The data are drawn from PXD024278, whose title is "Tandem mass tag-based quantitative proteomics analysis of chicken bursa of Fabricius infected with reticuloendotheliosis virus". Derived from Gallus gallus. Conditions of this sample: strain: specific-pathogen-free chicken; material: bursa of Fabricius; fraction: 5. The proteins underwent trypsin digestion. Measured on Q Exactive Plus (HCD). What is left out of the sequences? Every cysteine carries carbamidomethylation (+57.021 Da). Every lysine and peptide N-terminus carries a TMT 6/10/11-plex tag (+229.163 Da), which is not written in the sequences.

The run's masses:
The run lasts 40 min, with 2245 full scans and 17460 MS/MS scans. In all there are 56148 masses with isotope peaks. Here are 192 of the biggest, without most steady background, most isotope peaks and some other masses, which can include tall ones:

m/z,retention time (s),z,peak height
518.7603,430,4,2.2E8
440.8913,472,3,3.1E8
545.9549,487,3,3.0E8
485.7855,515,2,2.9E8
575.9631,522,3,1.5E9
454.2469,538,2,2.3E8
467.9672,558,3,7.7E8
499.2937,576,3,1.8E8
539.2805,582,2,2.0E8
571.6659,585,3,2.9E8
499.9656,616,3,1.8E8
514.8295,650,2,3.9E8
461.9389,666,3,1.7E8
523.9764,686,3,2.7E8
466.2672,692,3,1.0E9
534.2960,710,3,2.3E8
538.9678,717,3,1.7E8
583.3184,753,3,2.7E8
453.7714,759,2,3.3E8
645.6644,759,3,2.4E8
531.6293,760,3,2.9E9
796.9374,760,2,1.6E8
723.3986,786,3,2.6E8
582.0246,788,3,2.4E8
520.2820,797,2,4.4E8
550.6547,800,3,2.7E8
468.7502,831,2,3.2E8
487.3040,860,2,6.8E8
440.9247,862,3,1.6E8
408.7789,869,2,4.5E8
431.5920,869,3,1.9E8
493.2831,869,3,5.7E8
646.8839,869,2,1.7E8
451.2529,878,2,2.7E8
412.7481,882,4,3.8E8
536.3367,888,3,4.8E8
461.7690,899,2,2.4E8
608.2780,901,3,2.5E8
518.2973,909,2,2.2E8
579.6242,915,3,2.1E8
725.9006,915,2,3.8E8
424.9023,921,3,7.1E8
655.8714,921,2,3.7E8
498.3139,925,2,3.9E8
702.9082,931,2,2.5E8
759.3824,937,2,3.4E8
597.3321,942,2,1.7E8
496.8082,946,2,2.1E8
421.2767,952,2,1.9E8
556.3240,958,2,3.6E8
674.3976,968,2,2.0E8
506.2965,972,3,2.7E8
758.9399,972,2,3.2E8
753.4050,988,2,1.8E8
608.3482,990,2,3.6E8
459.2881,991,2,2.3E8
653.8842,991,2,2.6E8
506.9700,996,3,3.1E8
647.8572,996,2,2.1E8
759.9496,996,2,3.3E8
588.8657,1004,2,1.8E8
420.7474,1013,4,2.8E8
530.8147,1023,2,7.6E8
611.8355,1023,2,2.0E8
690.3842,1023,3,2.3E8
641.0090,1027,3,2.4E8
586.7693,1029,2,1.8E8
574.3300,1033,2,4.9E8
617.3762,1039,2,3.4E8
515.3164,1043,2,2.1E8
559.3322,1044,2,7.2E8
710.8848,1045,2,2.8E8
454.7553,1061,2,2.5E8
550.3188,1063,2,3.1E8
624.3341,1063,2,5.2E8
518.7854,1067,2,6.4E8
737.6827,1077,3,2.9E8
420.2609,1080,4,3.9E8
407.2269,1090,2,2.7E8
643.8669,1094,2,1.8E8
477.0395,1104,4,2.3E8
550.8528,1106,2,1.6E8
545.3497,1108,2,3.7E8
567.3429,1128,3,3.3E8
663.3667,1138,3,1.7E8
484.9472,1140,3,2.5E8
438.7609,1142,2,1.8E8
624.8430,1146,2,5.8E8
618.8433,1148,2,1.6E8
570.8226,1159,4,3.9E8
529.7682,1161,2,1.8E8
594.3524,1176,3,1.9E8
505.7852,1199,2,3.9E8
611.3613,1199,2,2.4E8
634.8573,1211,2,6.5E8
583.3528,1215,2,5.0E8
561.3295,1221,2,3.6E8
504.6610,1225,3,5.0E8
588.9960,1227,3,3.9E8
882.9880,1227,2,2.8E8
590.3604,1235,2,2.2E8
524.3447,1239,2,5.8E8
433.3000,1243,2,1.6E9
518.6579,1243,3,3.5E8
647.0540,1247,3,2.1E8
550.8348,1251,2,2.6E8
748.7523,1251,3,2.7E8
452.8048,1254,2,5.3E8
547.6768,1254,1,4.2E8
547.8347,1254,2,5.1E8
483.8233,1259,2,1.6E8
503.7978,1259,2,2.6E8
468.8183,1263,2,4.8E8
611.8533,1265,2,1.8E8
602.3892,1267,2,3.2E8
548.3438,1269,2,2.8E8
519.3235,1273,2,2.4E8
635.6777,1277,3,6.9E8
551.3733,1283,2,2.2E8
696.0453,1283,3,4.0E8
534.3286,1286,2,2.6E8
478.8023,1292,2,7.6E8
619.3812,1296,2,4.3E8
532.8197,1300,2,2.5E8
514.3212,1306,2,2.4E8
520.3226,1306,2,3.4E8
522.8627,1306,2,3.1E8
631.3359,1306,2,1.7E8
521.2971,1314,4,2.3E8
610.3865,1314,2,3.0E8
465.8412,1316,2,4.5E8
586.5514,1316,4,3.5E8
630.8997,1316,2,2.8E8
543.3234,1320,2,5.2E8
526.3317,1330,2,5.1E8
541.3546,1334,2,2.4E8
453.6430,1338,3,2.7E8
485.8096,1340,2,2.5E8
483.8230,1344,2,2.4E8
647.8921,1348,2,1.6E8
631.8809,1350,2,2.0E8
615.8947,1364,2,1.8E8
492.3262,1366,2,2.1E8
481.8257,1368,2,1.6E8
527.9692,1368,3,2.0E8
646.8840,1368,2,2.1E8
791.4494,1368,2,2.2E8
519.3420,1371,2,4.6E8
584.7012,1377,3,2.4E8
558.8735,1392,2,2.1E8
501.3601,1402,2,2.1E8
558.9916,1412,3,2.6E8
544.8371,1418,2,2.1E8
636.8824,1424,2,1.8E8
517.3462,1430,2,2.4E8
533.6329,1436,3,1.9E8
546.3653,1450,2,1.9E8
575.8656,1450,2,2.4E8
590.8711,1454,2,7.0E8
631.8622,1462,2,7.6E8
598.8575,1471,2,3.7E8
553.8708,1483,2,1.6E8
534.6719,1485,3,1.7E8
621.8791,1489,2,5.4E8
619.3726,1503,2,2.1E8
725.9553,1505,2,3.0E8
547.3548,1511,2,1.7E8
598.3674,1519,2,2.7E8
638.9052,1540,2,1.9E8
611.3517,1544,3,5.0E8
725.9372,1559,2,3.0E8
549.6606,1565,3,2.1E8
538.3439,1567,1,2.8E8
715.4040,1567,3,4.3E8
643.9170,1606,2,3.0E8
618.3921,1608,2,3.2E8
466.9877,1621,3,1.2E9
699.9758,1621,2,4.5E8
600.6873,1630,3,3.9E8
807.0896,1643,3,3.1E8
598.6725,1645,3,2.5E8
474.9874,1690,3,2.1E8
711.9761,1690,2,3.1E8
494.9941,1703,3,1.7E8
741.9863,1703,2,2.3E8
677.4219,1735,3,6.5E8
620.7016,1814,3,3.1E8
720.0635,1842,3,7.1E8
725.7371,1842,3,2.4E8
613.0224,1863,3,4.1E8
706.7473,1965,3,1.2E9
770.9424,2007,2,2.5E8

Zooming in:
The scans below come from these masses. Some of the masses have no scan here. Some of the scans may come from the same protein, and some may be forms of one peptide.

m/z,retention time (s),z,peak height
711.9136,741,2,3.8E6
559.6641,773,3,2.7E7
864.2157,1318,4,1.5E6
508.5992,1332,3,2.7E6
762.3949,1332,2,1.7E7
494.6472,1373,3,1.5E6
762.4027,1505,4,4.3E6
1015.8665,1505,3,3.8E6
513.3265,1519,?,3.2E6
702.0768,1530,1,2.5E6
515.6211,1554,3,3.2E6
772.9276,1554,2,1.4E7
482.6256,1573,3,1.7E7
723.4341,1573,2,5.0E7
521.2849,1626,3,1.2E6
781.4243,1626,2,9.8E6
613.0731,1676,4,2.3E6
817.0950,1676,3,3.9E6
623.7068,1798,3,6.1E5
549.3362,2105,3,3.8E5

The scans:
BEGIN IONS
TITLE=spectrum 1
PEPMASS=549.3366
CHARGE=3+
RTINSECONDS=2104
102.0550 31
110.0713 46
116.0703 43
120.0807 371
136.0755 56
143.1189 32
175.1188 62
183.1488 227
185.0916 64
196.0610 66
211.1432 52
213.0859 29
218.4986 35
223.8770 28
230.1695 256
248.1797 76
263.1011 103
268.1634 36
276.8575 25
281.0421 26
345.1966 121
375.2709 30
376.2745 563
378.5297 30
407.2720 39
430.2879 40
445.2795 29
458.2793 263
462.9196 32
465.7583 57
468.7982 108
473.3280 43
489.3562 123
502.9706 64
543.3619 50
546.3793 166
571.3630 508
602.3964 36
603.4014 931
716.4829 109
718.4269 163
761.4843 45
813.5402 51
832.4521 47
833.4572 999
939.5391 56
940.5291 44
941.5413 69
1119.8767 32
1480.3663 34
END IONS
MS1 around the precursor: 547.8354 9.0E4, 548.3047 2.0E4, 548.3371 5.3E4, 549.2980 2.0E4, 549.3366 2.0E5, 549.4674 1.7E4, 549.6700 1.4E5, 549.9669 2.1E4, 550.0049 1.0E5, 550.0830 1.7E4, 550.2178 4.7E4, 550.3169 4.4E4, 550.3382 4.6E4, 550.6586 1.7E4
Top hit: DLLFDPLGGIK
Certainty: 99%
Runners-up: n/a
Source protein: Zinc finger CCCH-type containing 7B (A0A8V0YJ04)
Ion assignments: 120.08 -> immonium F | 183.15 -> internal PL-CO | 185.09 -> internal DP-CO | 211.14 -> internal PL | 213.09 -> internal DP | 230.17 -> whole tag | 263.10 -> internal FD | 268.16 -> internal PLG | 345.20 -> b1 | 376.27 -> y1 | 407.27 -> y6^2+ | 430.29 -> a2 | 458.28 -> b2 | 489.36 -> y2 | 546.38 -> y3 | 571.36 -> b3 | 603.40 -> y4 | 716.48 -> y5 | 718.43 -> b4 | 813.54 -> y6 | 833.46 -> b5

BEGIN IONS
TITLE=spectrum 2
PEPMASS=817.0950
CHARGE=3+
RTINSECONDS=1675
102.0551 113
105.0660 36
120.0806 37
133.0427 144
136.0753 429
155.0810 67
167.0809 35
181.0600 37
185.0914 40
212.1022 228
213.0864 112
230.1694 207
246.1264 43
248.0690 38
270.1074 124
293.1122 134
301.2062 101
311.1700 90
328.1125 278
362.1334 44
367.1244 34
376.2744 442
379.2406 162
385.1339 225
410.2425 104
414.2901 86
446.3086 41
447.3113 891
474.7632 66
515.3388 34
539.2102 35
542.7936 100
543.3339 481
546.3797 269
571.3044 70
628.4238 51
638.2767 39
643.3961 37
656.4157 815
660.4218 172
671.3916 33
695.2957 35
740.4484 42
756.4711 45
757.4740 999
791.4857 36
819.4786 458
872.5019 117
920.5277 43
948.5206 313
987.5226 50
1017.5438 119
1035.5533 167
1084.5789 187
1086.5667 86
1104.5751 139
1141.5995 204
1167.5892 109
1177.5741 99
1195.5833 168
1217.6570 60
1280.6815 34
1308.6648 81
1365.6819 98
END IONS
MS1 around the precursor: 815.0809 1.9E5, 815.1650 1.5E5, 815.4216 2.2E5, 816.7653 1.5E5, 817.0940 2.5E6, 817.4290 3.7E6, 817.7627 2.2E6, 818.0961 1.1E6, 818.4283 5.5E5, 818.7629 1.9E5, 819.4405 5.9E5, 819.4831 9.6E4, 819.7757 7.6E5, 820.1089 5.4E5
Top hit: ALEIYESCLGPDDPNVAK
Certainty: 99%
Runners-up: n/a
Source protein: Kinesin light chain (KLC2, A0A8V0Z790)
Ion assignments: 102.06 -> immonium E | 133.04 -> immonium C(cam) | 136.08 -> immonium Y | 155.08 -> internal GP | 185.09 -> internal PD-CO | 212.10 -> internal PN | 213.09 -> internal PD | 230.17 -> whole tag | 248.07 -> internal SC | 270.11 -> internal GPD | 293.11 -> internal YE | 301.21 -> b1 | 311.17 -> internal PNV | 328.11 -> internal PDD | 376.27 -> y1 | 379.24 -> y5^2+ | 385.13 -> internal GPDD | 414.29 -> b2 | 447.31 -> y2 | 515.34 -> a3 | 539.21 -> internal PDDPN | 542.79 -> y8^2+ | 543.33 -> b3 | 546.38 -> y3 | 571.30 -> y9^2+ | 628.42 -> a4 | 638.28 -> internal PDDPNV | 643.40 -> y4-NH3 | 656.42 -> b4 | 660.42 -> y4 | 740.45 -> y5-NH3 | 757.47 -> y5 | 791.49 -> a5 | 819.48 -> b5 | 872.50 -> y6 | 920.53 -> a6 | 948.52 -> b6 | 987.52 -> y7 | 1017.54 -> b7-H2O | 1035.55 -> b7 | 1084.58 -> y8 | 1141.60 -> y9 | 1167.59 -> a8 | 1177.57 -> b8-H2O | 1195.58 -> b8 | 1308.66 -> b9 | 1365.68 -> b10

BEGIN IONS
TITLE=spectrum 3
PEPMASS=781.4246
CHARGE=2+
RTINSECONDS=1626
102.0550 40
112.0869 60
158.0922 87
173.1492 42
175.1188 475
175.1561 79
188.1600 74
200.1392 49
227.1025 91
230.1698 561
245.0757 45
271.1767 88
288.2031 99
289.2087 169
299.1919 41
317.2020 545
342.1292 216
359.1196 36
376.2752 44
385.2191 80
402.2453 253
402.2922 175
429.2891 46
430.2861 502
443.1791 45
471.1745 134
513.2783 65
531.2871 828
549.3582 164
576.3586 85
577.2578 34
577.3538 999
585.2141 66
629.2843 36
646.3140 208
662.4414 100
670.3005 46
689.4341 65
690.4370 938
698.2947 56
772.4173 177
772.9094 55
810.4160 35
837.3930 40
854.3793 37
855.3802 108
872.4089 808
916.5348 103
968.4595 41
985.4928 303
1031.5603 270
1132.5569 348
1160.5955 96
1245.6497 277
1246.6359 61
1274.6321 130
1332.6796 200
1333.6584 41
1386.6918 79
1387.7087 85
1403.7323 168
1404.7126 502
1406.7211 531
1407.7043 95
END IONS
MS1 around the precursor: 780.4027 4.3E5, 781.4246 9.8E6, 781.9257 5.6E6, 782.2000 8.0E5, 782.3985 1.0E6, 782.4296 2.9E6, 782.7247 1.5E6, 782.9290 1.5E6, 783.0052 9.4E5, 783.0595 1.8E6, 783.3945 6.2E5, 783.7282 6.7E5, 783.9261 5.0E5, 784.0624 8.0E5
Top hit: SLFLPEDENLR
Certainty: 99%
Runners-up: n/a
Source protein: Aspartate beta-hydroxylase (ASPH, A0A8V0XMH1)
Ion assignments: 102.06 -> immonium E | 112.09 -> immonium R-NH3 | 158.09 -> y1-NH3 | 175.12 -> y1 | 227.10 -> internal PE | 230.17 -> whole tag | 245.08 -> internal ED | 271.18 -> y2-NH3 | 288.20 -> y2 | 289.21 -> a1 | 317.20 -> b1 | 342.13 -> internal PED | 359.12 -> internal DEN | 385.22 -> y3-NH3 | 402.25 -> y3 | 402.29 -> a2 | 430.29 -> b2 | 471.17 -> internal PEDE | 513.28 -> y4-H2O | 531.29 -> y4 | 549.36 -> a3 | 577.35 -> b3 | 585.21 -> internal PEDEN | 629.28 -> y5-NH3 | 646.31 -> y5 | 662.44 -> a4 | 690.44 -> b4 | 698.29 -> internal PEDENL | 772.42 -> precursor-H2O^2+ | 772.91 -> precursor-NH3^2+ | 855.38 -> y7-NH3 | 872.41 -> y7 | 916.53 -> b6 | 968.46 -> y8-NH3 | 985.49 -> y8 | 1031.56 -> b7 | 1132.56 -> y9 | 1160.60 -> b8 | 1245.65 -> y10

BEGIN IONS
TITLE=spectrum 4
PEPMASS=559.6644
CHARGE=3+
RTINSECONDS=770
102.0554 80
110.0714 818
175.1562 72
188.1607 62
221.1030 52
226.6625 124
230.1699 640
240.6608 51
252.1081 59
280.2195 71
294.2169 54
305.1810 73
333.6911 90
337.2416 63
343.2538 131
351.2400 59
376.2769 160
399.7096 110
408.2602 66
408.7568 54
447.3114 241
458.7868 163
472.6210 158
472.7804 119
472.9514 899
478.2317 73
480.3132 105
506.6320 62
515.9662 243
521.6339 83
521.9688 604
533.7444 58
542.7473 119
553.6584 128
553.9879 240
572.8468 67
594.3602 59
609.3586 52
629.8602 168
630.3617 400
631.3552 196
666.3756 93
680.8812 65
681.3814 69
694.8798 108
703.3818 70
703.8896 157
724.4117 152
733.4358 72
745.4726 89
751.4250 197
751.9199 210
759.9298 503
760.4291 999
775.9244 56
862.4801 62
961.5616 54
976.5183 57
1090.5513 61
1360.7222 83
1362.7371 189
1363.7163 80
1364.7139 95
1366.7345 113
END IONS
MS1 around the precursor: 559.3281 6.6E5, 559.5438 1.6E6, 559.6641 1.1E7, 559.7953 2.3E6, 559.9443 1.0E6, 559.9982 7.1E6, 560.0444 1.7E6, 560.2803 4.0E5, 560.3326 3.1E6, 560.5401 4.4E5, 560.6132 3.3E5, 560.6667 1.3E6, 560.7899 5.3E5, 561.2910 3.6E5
Top hit: KNNEKDEL
Certainty: 45%
Runners-up: n/a
Source protein: Endoplasmic reticulum protein 29 (ERP29, F1NRM8), if the peptide is right
Ion assignments: 102.06 -> immonium E | 230.17 -> whole tag | 294.22 -> b1^2+ | 351.24 -> b2^2+ | 408.26 -> b3^2+ | 472.78 -> b4^2+ | 553.66 -> precursor-H2O^3+ | 553.99 -> precursor-NH3^3+ | 733.44 -> y4 | 862.48 -> y5 | 976.52 -> y6 | 1090.55 -> y7

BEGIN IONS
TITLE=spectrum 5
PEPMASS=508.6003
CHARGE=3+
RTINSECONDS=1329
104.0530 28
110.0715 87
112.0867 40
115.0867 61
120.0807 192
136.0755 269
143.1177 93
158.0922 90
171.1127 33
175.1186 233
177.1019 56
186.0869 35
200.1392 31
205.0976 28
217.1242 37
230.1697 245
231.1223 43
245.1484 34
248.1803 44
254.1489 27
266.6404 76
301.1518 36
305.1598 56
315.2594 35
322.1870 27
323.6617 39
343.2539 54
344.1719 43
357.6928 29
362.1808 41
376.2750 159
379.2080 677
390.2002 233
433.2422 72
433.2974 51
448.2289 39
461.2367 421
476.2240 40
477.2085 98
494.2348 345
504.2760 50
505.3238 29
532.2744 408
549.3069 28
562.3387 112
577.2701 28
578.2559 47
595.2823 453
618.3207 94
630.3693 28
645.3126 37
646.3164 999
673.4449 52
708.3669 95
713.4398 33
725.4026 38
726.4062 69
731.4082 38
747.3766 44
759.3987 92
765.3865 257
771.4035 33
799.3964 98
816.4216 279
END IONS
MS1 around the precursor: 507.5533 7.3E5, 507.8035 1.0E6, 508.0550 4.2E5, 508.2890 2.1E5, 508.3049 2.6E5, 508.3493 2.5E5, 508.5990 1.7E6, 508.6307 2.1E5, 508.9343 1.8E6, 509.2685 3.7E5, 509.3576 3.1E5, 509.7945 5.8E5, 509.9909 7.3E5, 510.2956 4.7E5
Top hit: CAANLGLTN[+0.9840]GFR
Certainty: 99%
Runners-up: n/a
Source protein: Histidine triad nucleotide binding protein 1 (HINT1, A0A8V0YBC1)
Ion assignments: 112.09 -> immonium R-NH3 | 120.08 -> immonium F | 143.12 -> internal LG-CO | 158.09 -> y1-NH3 | 171.11 -> internal LG | 175.12 -> y1 | 177.10 -> internal GF-CO | 186.09 -> internal AN | 205.10 -> internal GF | 230.17 -> whole tag | 305.16 -> y2-NH3 | 322.19 -> y2 | 362.18 -> y3-NH3 | 379.21 -> y3 | 390.20 -> b1 | 433.24 -> a2 | 461.24 -> b2 | 476.22 -> y4-H2O | 477.21 -> y4-NH3 | 494.23 -> y4 | 504.28 -> a3 | 532.27 -> b3 | 577.27 -> y5-H2O | 578.26 -> y5-NH3 | 595.28 -> y5 | 618.32 -> a4 | 646.32 -> b4 | 708.37 -> y6 | 731.41 -> a5 | 747.38 -> y7-H2O | 759.40 -> b5 | 765.39 -> y7 | 799.40 -> b6-NH3 | 816.42 -> b6

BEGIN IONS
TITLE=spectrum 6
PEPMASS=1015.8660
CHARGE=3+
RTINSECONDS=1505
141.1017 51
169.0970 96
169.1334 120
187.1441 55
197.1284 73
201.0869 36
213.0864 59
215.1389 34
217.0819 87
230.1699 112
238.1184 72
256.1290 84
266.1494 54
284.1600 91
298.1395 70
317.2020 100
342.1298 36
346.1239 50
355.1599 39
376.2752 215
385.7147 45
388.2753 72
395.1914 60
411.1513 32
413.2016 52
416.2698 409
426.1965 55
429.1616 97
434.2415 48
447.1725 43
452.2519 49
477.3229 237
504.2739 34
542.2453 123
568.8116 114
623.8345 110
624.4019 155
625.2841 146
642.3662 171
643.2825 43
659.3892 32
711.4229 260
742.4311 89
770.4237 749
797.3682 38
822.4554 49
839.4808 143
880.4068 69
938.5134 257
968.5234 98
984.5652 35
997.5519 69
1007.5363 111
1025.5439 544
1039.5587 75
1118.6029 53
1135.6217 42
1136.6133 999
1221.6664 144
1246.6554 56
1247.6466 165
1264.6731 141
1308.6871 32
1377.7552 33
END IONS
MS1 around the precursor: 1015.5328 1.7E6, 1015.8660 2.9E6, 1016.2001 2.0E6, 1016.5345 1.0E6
Top hit: SVPEQPASPVSEETIQPAEQSFTK at M+1
Certainty: 99%
Runners-up: n/a
Source protein: Aspartate beta-hydroxylase (ASPH, A0A8V0XMH1)
Ion assignments: 141.10 -> internal PA-CO | 169.10 -> internal PA | 169.13 -> internal VP-CO | 187.14 -> internal TI-CO | 197.13 -> internal VP | 201.09 -> internal AE | 215.14 -> internal TI | 217.08 -> internal SE | 230.17 -> whole tag | 238.12 -> internal PAS-H2O | 256.13 -> internal PAS | 266.15 -> internal SPV-H2O | 284.16 -> internal SPV | 298.14 -> internal PAE | 317.20 -> b1 | 346.12 -> internal SEE | 355.16 -> internal PEQ | 376.28 -> y1 | 388.28 -> a2 | 413.20 -> internal PVSE | 416.27 -> b2 | 426.20 -> internal EQPA | 447.17 -> internal SEET | 452.25 -> internal PASPV | 477.32 -> y2 | 542.25 -> internal PVSEE | 568.81 -> y8^2+ | 623.83 -> y9-H2O^2+ | 642.37 -> b4 | 711.42 -> y4 | 742.43 -> a5 | 770.42 -> b5 | 822.46 -> y5-NH3 | 839.48 -> y5 | 938.51 -> b7 | 968.52 -> y6 | 997.55 -> a8 | 1007.54 -> b8-H2O | 1025.54 -> b8 | 1039.56 -> y7 | 1118.60 -> y8-H2O | 1136.61 -> y8 | 1221.67 -> b10 | 1246.66 -> y9-H2O | 1247.65 -> y9-NH3 | 1264.67 -> y9 | 1308.69 -> b11 | 1377.76 -> y10

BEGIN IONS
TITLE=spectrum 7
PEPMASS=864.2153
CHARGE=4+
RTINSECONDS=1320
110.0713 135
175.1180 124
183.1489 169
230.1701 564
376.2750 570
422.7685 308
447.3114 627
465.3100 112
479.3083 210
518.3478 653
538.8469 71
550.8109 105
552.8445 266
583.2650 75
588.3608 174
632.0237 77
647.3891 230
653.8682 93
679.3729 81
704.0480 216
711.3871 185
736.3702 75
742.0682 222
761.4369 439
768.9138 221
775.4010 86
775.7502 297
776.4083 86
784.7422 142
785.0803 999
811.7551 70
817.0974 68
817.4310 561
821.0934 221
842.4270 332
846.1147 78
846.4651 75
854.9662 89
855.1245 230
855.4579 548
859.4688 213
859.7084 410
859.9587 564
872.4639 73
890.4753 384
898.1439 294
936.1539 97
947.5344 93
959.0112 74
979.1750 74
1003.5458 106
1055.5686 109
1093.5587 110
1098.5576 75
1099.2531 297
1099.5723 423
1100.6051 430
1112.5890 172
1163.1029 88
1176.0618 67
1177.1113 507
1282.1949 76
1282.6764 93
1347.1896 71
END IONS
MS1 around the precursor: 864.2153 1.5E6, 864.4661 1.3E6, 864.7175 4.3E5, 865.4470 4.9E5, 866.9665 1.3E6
Top hit: QKEIFAMDDKSENEPIENEAAK at M+1
Certainty: 99%
Runners-up: n/a
Source protein: Succinate--CoA ligase [GDP-forming] subunit beta, mitochondrial (SUCLG2, Q5ZL37)
Ion assignments: 230.17 -> whole tag | 376.28 -> y1 | 422.77 -> b3^2+ | 447.31 -> y2 | 479.31 -> b4^2+ | 518.35 -> y3 | 550.81 -> y8^2+ | 552.84 -> b5^2+ | 588.36 -> b6^2+ | 632.02 -> b10^3+ | 647.39 -> y4 | 704.05 -> b12^3+ | 711.39 -> b8^2+ | 742.07 -> b13^3+ | 761.44 -> y5 | 768.91 -> b9^2+ | 785.08 -> b14^3+ | 817.43 -> b15^3+ | 855.12 -> b16^3+ | 855.46 -> b16^3+ isotope | 859.47 -> precursor-H2O^4+ | 859.71 -> precursor-NH3^4+ | 859.96 -> precursor-NH3^4+ isotope | 872.46 -> y6-H2O | 890.48 -> y6 | 898.14 -> b17^3+ | 936.15 -> b18^3+ | 947.53 -> b10^2+ | 959.01 -> y13^2+ | 979.18 -> b19^3+ | 1003.55 -> y7 | 1055.57 -> b12^2+ | 1100.61 -> y8 | 1112.59 -> b13^2+ | 1177.11 -> b14^2+ | 1282.19 -> b16^2+

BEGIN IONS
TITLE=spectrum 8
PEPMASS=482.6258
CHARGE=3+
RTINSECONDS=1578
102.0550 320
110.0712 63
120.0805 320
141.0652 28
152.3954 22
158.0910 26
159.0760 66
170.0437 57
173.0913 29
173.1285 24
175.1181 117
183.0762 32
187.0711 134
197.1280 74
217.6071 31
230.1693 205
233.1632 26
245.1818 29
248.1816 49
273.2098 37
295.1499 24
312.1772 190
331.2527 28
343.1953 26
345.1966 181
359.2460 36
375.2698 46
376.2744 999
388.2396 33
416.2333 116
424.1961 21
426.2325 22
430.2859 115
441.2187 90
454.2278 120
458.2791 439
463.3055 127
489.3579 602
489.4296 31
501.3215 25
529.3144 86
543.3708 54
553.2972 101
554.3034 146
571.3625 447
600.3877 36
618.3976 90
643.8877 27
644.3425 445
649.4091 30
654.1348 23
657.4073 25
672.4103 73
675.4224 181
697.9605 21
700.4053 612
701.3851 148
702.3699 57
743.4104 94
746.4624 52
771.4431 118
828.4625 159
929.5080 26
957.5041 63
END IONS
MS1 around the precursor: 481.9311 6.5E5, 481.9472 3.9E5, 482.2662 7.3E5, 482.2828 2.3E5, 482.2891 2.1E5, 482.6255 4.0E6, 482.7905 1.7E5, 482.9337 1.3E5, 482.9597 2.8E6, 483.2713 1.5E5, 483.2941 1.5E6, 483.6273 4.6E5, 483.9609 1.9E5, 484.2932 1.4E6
Top hit: DLLEAGELK
Certainty: 99%
Runners-up: n/a
Source protein: Annexin A6 (ANXA6, P51901)
Ion assignments: 102.06 -> immonium E | 159.08 -> internal GE-CO | 187.07 -> internal GE | 230.17 -> whole tag | 245.18 -> y2^2+ | 345.20 -> b1 | 359.25 -> y1-NH3 | 376.27 -> y1 | 430.29 -> a2 | 458.28 -> b2 | 489.36 -> y2 | 543.37 -> a3 | 571.36 -> b3 | 600.39 -> y3-H2O | 618.40 -> y3 | 657.41 -> y4-H2O | 672.41 -> a4 | 675.42 -> y4 | 700.41 -> b4 | 746.46 -> y5 | 771.44 -> b5 | 828.46 -> b6 | 929.51 -> a7 | 957.50 -> b7
Probably mixed in: DALDVFIEHR, charge 3, m/z 481.93; its peaks: 175.12 -> y1 | 312.18 -> y2 | 416.23 -> b2 | 441.22 -> y3 | 529.31 -> b3 | 554.30 -> y4 | 644.34 -> b4 | 743.41 -> b5

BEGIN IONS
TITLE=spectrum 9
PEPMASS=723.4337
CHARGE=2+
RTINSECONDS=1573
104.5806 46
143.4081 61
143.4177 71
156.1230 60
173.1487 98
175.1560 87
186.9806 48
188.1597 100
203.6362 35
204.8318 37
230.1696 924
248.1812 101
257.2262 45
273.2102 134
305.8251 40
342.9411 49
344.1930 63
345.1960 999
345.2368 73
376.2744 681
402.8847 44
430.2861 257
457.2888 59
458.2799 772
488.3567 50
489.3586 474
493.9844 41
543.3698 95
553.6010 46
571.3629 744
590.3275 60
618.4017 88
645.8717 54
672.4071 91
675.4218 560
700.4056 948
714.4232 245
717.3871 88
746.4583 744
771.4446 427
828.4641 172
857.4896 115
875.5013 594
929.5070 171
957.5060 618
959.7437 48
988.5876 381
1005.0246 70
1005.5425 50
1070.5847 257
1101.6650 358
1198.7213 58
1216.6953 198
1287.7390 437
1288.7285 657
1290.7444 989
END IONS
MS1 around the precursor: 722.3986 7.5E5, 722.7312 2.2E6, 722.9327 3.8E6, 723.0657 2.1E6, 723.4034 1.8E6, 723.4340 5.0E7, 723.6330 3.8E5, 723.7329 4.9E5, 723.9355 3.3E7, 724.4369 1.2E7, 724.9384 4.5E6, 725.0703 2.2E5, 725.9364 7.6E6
The same neutral mass as scan 8, in a different charge state and at about the same time. Shared peaks include that scan's b5, b6, b7, y1, y2, y3, y4 and y5.
Top hit: DLLEAGELK
Certainty: 99%
Runners-up: n/a
Source protein: Annexin A6 (ANXA6, P51901)
Ion assignments: 230.17 -> whole tag | 345.20 -> b1 | 376.27 -> y1 | 430.29 -> a2 | 458.28 -> b2 | 489.36 -> y2 | 543.37 -> a3 | 571.36 -> b3 | 618.40 -> y3 | 672.41 -> a4 | 675.42 -> y4 | 700.41 -> b4 | 714.42 -> precursor-H2O^2+ | 746.46 -> y5 | 771.44 -> b5 | 828.46 -> b6 | 857.49 -> y6-H2O | 875.50 -> y6 | 929.51 -> a7 | 957.51 -> b7 | 988.59 -> y7 | 1070.58 -> b8 | 1101.67 -> y8

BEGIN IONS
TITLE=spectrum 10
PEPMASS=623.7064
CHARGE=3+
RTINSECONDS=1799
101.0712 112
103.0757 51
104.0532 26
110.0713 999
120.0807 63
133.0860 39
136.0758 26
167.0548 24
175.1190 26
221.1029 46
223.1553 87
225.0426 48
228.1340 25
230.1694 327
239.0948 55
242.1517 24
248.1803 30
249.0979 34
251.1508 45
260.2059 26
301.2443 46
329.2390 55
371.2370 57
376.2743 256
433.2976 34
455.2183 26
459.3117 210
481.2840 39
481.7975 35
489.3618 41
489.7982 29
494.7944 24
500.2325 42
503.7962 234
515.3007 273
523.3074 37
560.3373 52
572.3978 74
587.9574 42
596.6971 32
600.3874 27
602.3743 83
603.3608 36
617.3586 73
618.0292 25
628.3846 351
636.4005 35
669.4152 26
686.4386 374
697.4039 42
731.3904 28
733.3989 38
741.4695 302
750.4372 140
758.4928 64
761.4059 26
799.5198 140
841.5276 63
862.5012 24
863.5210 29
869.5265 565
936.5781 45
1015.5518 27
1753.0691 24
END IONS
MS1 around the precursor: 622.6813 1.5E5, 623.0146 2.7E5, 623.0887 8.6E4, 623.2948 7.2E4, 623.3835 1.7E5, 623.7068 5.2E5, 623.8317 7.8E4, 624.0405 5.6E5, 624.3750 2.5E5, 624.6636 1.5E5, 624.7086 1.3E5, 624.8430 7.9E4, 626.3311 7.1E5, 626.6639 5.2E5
Top hit: VADLLQHINLM[+15.9949]K
Certainty: 99%
Runners-up: n/a
Source protein: Receptor-type tyrosine-protein phosphatase kappa (PTPRK, A0A8V0XI03)
Ion assignments: 101.07 -> immonium Q | 104.05 -> immonium M | 110.07 -> immonium H | 223.16 -> internal HI-CO | 228.13 -> internal IN | 230.17 -> whole tag | 251.15 -> internal HI | 301.24 -> a1 | 329.24 -> b1 | 376.27 -> y1 | 459.31 -> y2-CH4SO | 494.79 -> b7-H2O^2+ | 503.80 -> b7^2+ | 515.30 -> b3 | 523.31 -> y2 | 560.34 -> b8^2+ | 572.40 -> y3-CH4SO | 600.39 -> a4 | 602.37 -> precursor-CH4SO^3+ | 617.36 -> b9^2+ | 618.03 -> precursor-NH3^3+ | 628.38 -> b4 | 686.44 -> y4-CH4SO | 741.47 -> b5 | 750.44 -> y4 | 799.52 -> y5-CH4SO | 841.53 -> a6 | 863.52 -> y5 | 869.53 -> b6 | 936.58 -> y6-CH4SO

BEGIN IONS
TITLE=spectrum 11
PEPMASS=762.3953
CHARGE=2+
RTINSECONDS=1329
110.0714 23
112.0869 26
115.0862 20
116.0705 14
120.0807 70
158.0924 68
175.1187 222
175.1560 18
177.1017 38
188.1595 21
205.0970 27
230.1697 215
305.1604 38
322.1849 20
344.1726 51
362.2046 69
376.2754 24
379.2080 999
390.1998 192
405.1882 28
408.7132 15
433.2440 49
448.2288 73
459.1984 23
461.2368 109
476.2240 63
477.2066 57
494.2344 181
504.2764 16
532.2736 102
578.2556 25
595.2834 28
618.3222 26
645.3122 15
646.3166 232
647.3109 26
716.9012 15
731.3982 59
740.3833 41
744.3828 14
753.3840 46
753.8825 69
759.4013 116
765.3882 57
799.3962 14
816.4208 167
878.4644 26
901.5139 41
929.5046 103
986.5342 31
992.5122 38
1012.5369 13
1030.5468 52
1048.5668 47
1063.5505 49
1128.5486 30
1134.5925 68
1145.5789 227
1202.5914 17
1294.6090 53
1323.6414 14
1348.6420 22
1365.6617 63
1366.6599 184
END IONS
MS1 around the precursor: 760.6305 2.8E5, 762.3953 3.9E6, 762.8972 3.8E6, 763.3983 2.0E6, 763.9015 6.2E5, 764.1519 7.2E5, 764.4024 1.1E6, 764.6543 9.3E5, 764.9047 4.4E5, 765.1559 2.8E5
The same neutral mass as scan 5, in a different charge state and at about the same time. The peaks in common include scan 5's b5, b6, y1, y2, y3, y4, y5 and y7.
Top hit: CAANLGLTN[+0.9840]GFR
Certainty: 99%
Runners-up: n/a
Source protein: Histidine triad nucleotide binding protein 1 (HINT1, A0A8V0YBC1)
Ion assignments: 112.09 -> immonium R-NH3 | 120.08 -> immonium F | 158.09 -> y1-NH3 | 175.12 -> y1 | 177.10 -> internal GF-CO | 205.10 -> internal GF | 230.17 -> whole tag | 305.16 -> y2-NH3 | 322.18 -> y2 | 362.20 -> a1 | 379.21 -> y3 | 390.20 -> b1 | 433.24 -> a2 | 461.24 -> b2 | 476.22 -> y4-H2O | 477.21 -> y4-NH3 | 494.23 -> y4 | 504.28 -> a3 | 532.27 -> b3 | 578.26 -> y5-NH3 | 595.28 -> y5 | 618.32 -> a4 | 646.32 -> b4 | 753.38 -> precursor-H2O^2+ | 753.88 -> precursor-NH3^2+ | 759.40 -> b5 | 765.39 -> y7 | 799.40 -> b6-NH3 | 816.42 -> b6 | 878.46 -> y8 | 901.51 -> a7 | 929.50 -> b7 | 992.51 -> y9 | 1012.54 -> b8-H2O | 1030.55 -> b8 | 1063.55 -> y10 | 1128.55 -> b9-NH3 | 1134.59 -> y11 | 1145.58 -> b9 | 1202.59 -> b10

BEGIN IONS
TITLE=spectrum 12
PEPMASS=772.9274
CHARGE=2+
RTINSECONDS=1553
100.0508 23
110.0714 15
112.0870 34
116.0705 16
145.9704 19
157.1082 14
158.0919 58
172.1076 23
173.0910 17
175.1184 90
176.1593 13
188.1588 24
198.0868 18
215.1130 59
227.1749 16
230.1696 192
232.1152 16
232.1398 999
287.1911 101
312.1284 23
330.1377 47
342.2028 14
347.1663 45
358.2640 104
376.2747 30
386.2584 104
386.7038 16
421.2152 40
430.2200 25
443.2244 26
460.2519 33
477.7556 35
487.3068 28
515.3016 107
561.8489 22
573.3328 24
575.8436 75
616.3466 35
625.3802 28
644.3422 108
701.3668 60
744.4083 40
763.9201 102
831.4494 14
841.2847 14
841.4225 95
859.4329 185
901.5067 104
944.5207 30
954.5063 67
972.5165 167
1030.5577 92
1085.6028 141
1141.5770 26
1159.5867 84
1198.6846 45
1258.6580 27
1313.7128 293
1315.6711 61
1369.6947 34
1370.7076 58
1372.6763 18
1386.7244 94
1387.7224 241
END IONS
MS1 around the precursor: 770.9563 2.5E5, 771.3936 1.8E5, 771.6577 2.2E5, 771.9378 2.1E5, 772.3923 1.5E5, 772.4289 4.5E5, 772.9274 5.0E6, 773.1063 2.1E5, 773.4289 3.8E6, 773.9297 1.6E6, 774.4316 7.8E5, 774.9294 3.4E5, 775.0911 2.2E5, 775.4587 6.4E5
Top hit: GVEEGASLLLDGR
Certainty: 99%
Runners-up: n/a
Source protein: Methylmalonate-semialdehyde/malonate-semialdehyde dehydrogenase [acylating], mitochondrial (ALDH6A1, A0A8V0XYN4)
Ion assignments: 112.09 -> immonium R-NH3 | 157.11 -> y1-H2O | 158.09 -> y1-NH3 | 175.12 -> y1 | 215.11 -> y2-NH3 | 227.17 -> internal LL | 230.17 -> whole tag | 232.14 -> y2 | 287.19 -> b1 | 330.14 -> y3-NH3 | 342.20 -> internal LLD | 347.17 -> y3 | 358.26 -> a2 | 386.26 -> b2 | 443.22 -> y4-NH3 | 460.25 -> y4 | 487.31 -> a3 | 515.30 -> b3 | 573.33 -> y5 | 616.35 -> a4 | 644.34 -> b4 | 701.37 -> b5 | 763.92 -> precursor-H2O^2+ | 841.42 -> b7-H2O | 859.43 -> b7 | 901.51 -> y9 | 944.52 -> a8 | 954.51 -> b8-H2O | 972.52 -> b8 | 1030.56 -> y10 | 1085.60 -> b9 | 1141.58 -> y11-H2O | 1159.59 -> y11 | 1198.68 -> b10 | 1258.66 -> y12 | 1313.71 -> b11

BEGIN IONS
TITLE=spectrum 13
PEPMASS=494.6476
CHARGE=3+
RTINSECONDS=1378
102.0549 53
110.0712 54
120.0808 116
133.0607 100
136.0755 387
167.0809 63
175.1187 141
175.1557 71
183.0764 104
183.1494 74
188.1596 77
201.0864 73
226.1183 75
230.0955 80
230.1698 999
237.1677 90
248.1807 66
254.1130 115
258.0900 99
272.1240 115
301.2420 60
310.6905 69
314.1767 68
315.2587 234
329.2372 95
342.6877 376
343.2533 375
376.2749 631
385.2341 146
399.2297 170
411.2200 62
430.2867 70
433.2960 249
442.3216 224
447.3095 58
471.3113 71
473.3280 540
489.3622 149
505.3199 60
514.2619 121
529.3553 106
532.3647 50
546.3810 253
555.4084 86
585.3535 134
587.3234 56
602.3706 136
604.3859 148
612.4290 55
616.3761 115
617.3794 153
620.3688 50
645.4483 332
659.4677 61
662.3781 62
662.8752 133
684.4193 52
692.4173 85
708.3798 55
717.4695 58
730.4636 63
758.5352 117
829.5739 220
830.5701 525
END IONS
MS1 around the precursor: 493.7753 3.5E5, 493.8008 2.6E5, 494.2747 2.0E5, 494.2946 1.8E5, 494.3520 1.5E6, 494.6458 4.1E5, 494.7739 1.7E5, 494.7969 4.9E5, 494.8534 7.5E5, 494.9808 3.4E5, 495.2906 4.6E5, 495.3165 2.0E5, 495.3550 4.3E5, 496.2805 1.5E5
Top hit: M[+15.9949]HLGLVIPK
Certainty: 99%
Runners-up: n/a
Source protein: Aspartate beta-hydroxylase (ASPH, A0A8V0XMH1)
Ion assignments: 110.07 -> immonium H | 230.17 -> whole tag | 237.17 -> y2^2+ | 314.18 -> b3^2+ | 342.69 -> b4^2+ | 376.27 -> y1 | 399.23 -> b5^2+ | 473.33 -> y2 | 514.26 -> b2 | 620.37 -> b4-CH4SO

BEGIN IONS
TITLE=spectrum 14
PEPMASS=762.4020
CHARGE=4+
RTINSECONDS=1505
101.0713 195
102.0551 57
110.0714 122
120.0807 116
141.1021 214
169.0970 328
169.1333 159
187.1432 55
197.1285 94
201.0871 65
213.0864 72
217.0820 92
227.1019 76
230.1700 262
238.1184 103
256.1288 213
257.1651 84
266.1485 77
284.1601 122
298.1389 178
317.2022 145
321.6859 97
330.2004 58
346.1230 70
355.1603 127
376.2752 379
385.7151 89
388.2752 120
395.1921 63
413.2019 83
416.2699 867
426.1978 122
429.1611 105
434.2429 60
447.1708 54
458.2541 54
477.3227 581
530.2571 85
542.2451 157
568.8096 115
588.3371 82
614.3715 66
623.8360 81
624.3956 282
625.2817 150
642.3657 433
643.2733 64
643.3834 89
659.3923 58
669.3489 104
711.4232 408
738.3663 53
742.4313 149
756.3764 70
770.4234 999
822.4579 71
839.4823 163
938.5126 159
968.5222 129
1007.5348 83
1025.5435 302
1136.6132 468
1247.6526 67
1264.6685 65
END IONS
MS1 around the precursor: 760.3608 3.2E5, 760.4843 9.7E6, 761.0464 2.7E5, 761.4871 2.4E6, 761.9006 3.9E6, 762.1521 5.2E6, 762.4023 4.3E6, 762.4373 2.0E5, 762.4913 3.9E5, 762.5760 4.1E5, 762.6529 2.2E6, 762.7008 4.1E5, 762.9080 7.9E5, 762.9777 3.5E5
Top hit: SVPEQPASPVSEETIQPAEQSFTK at M+2
Certainty: 99%
Runners-up: n/a
Source protein: Aspartate beta-hydroxylase (ASPH, A0A8V0XMH1)
Ion assignments: 101.07 -> immonium Q | 102.06 -> immonium E | 120.08 -> immonium F | 141.10 -> internal PA-CO | 169.10 -> internal PA | 169.13 -> internal VP-CO | 197.13 -> internal VP | 201.09 -> internal AE | 217.08 -> internal SE | 227.10 -> internal PE | 230.17 -> whole tag | 238.12 -> internal PAS-H2O | 256.13 -> internal PAS | 266.15 -> internal SPV-H2O | 284.16 -> internal SPV | 298.14 -> internal PAE | 317.20 -> b1 | 346.12 -> internal SEE | 355.16 -> internal PEQ | 376.28 -> y1 | 388.28 -> a2 | 413.20 -> internal PVSE | 416.27 -> b2 | 426.20 -> internal EQPA | 447.17 -> internal SEET | 477.32 -> y2 | 542.25 -> internal PVSEE | 568.81 -> y8^2+ | 614.37 -> a4 | 623.84 -> y9-H2O^2+ | 624.40 -> y3 | 642.37 -> b4 | 711.42 -> y4 | 742.43 -> a5 | 770.42 -> b5 | 822.46 -> y5-NH3 | 839.48 -> y5 | 938.51 -> b7 | 968.52 -> y6 | 1007.53 -> b8-H2O | 1025.54 -> b8 | 1136.61 -> y8 | 1247.65 -> y9-NH3 | 1264.67 -> y9

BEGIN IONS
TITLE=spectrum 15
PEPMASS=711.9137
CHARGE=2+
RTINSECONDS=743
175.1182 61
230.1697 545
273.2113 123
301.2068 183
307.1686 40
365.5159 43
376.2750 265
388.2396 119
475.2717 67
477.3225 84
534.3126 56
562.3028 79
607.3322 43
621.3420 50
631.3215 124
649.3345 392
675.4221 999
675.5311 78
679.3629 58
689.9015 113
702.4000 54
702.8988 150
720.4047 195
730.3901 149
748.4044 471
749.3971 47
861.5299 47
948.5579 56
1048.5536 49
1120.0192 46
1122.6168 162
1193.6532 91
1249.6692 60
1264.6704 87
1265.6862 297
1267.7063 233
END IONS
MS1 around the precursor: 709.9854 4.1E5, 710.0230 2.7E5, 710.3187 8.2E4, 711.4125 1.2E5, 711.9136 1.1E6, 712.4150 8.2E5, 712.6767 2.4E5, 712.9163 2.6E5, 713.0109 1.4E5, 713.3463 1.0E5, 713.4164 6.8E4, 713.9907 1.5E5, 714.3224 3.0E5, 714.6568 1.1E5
Top hit: ASSSSVPTTK
Certainty: 99%
Runners-up: n/a
Source protein: Methylmalonate-semialdehyde/malonate-semialdehyde dehydrogenase [acylating], mitochondrial (ALDH6A1, A0A8V0XYN4)
Ion assignments: 230.17 -> whole tag | 273.21 -> a1 | 301.21 -> b1 | 376.28 -> y1 | 388.24 -> b2 | 475.27 -> b3 | 477.32 -> y2 | 562.30 -> b4 | 621.34 -> a5 | 631.32 -> b5-H2O | 649.33 -> b5 | 675.42 -> y4 | 720.40 -> a6 | 730.39 -> b6-H2O | 748.40 -> b6 | 861.53 -> y6 | 948.56 -> y7 | 1122.62 -> y9

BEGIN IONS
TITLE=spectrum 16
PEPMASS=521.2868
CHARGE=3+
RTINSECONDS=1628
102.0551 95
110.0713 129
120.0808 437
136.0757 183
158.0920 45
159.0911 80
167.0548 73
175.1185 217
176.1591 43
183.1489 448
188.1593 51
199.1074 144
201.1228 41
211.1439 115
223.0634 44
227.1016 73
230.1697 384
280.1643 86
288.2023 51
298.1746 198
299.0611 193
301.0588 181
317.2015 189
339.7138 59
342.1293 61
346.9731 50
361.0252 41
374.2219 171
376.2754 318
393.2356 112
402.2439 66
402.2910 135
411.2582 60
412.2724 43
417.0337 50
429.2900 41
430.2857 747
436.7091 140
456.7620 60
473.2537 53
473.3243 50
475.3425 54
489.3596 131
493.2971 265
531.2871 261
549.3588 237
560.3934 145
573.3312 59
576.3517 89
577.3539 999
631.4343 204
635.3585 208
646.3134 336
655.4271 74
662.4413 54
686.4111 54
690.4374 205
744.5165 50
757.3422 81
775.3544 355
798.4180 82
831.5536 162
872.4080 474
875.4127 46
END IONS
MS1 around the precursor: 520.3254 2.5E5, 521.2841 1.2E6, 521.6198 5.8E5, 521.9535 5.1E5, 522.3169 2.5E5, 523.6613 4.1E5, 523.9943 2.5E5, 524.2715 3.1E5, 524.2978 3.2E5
The same neutral mass as scan 3, at another charge and at about the same time. Shared peaks include scan 3's b3, b4, y1, y2, y3, y4, y5 and y7.
Top hit: SLFLPEDENLR
Certainty: 99%
Runners-up: n/a
Source protein: Aspartate beta-hydroxylase (ASPH, A0A8V0XMH1)
Ion assignments: 102.06 -> immonium E | 120.08 -> immonium F | 158.09 -> y1-NH3 | 175.12 -> y1 | 183.15 -> internal LP-CO | 199.11 -> internal PE-CO | 211.14 -> internal LP | 227.10 -> internal PE | 230.17 -> whole tag | 288.20 -> y2 | 317.20 -> b1 | 342.13 -> internal PED | 402.24 -> y3 | 402.29 -> a2 | 412.27 -> b2-H2O | 430.29 -> b2 | 436.71 -> y7^2+ | 531.29 -> y4 | 549.36 -> a3 | 577.35 -> b3 | 646.31 -> y5 | 662.44 -> a4 | 690.44 -> b4 | 757.34 -> y6-H2O | 775.35 -> y6 | 872.41 -> y7

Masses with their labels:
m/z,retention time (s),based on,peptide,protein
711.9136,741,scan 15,ASSSSVPTTK,ALDH6A1
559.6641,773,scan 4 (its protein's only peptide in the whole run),KNNEKDEL (only a guess),"ERP29, if the peptide is right (rests on one peptide)"
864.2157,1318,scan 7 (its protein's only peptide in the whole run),QKEIFAMDDKSENEPIENEAAK at M+1,SUCLG2 (rests on one peptide)
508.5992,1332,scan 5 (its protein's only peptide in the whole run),CAANLGLTN[+0.9840]GFR,HINT1 (rests on one peptide)
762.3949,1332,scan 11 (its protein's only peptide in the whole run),CAANLGLTN[+0.9840]GFR,HINT1 (rests on one peptide)
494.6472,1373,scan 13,M[+15.9949]HLGLVIPK,ASPH
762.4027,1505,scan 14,SVPEQPASPVSEETIQPAEQSFTK at M+2,ASPH
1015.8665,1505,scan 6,SVPEQPASPVSEETIQPAEQSFTK at M+1,ASPH
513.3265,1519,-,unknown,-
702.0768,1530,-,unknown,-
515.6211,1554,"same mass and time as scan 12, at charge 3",GVEEGASLLLDGR,ALDH6A1
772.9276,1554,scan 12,GVEEGASLLLDGR,ALDH6A1
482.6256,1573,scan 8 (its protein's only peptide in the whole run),DLLEAGELK,ANXA6 (rests on one peptide)
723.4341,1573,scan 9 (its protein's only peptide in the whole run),DLLEAGELK,ANXA6 (rests on one peptide)
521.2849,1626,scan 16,SLFLPEDENLR,ASPH
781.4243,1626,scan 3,SLFLPEDENLR,ASPH
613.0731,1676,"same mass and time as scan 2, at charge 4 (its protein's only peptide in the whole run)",ALEIYESCLGPDDPNVAK,KLC2 (rests on one peptide)
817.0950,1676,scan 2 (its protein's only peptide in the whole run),ALEIYESCLGPDDPNVAK,KLC2 (rests on one peptide)
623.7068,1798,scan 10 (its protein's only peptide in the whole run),VADLLQHINLM[+15.9949]K,PTPRK (rests on one peptide)
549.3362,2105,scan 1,DLLFDPLGGIK,Zinc finger CCCH-type containing 7B (A0A8V0YJ04)

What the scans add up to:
- Scans 3, 6, 13, 14 and 16: 3 peptides of Aspartate beta-hydroxylase (ASPH, A0A8V0XMH1). These scans cover residues 99-122, 619-629 and 698-706 of its 767 residues.
- Scans 12 and 15: 2 peptides of Methylmalonate-semialdehyde/malonate-semialdehyde dehydrogenase [acylating], mitochondrial (ALDH6A1, A0A8V0XYN4). These scans cover residues 35-44 and 377-389 of its 538 residues.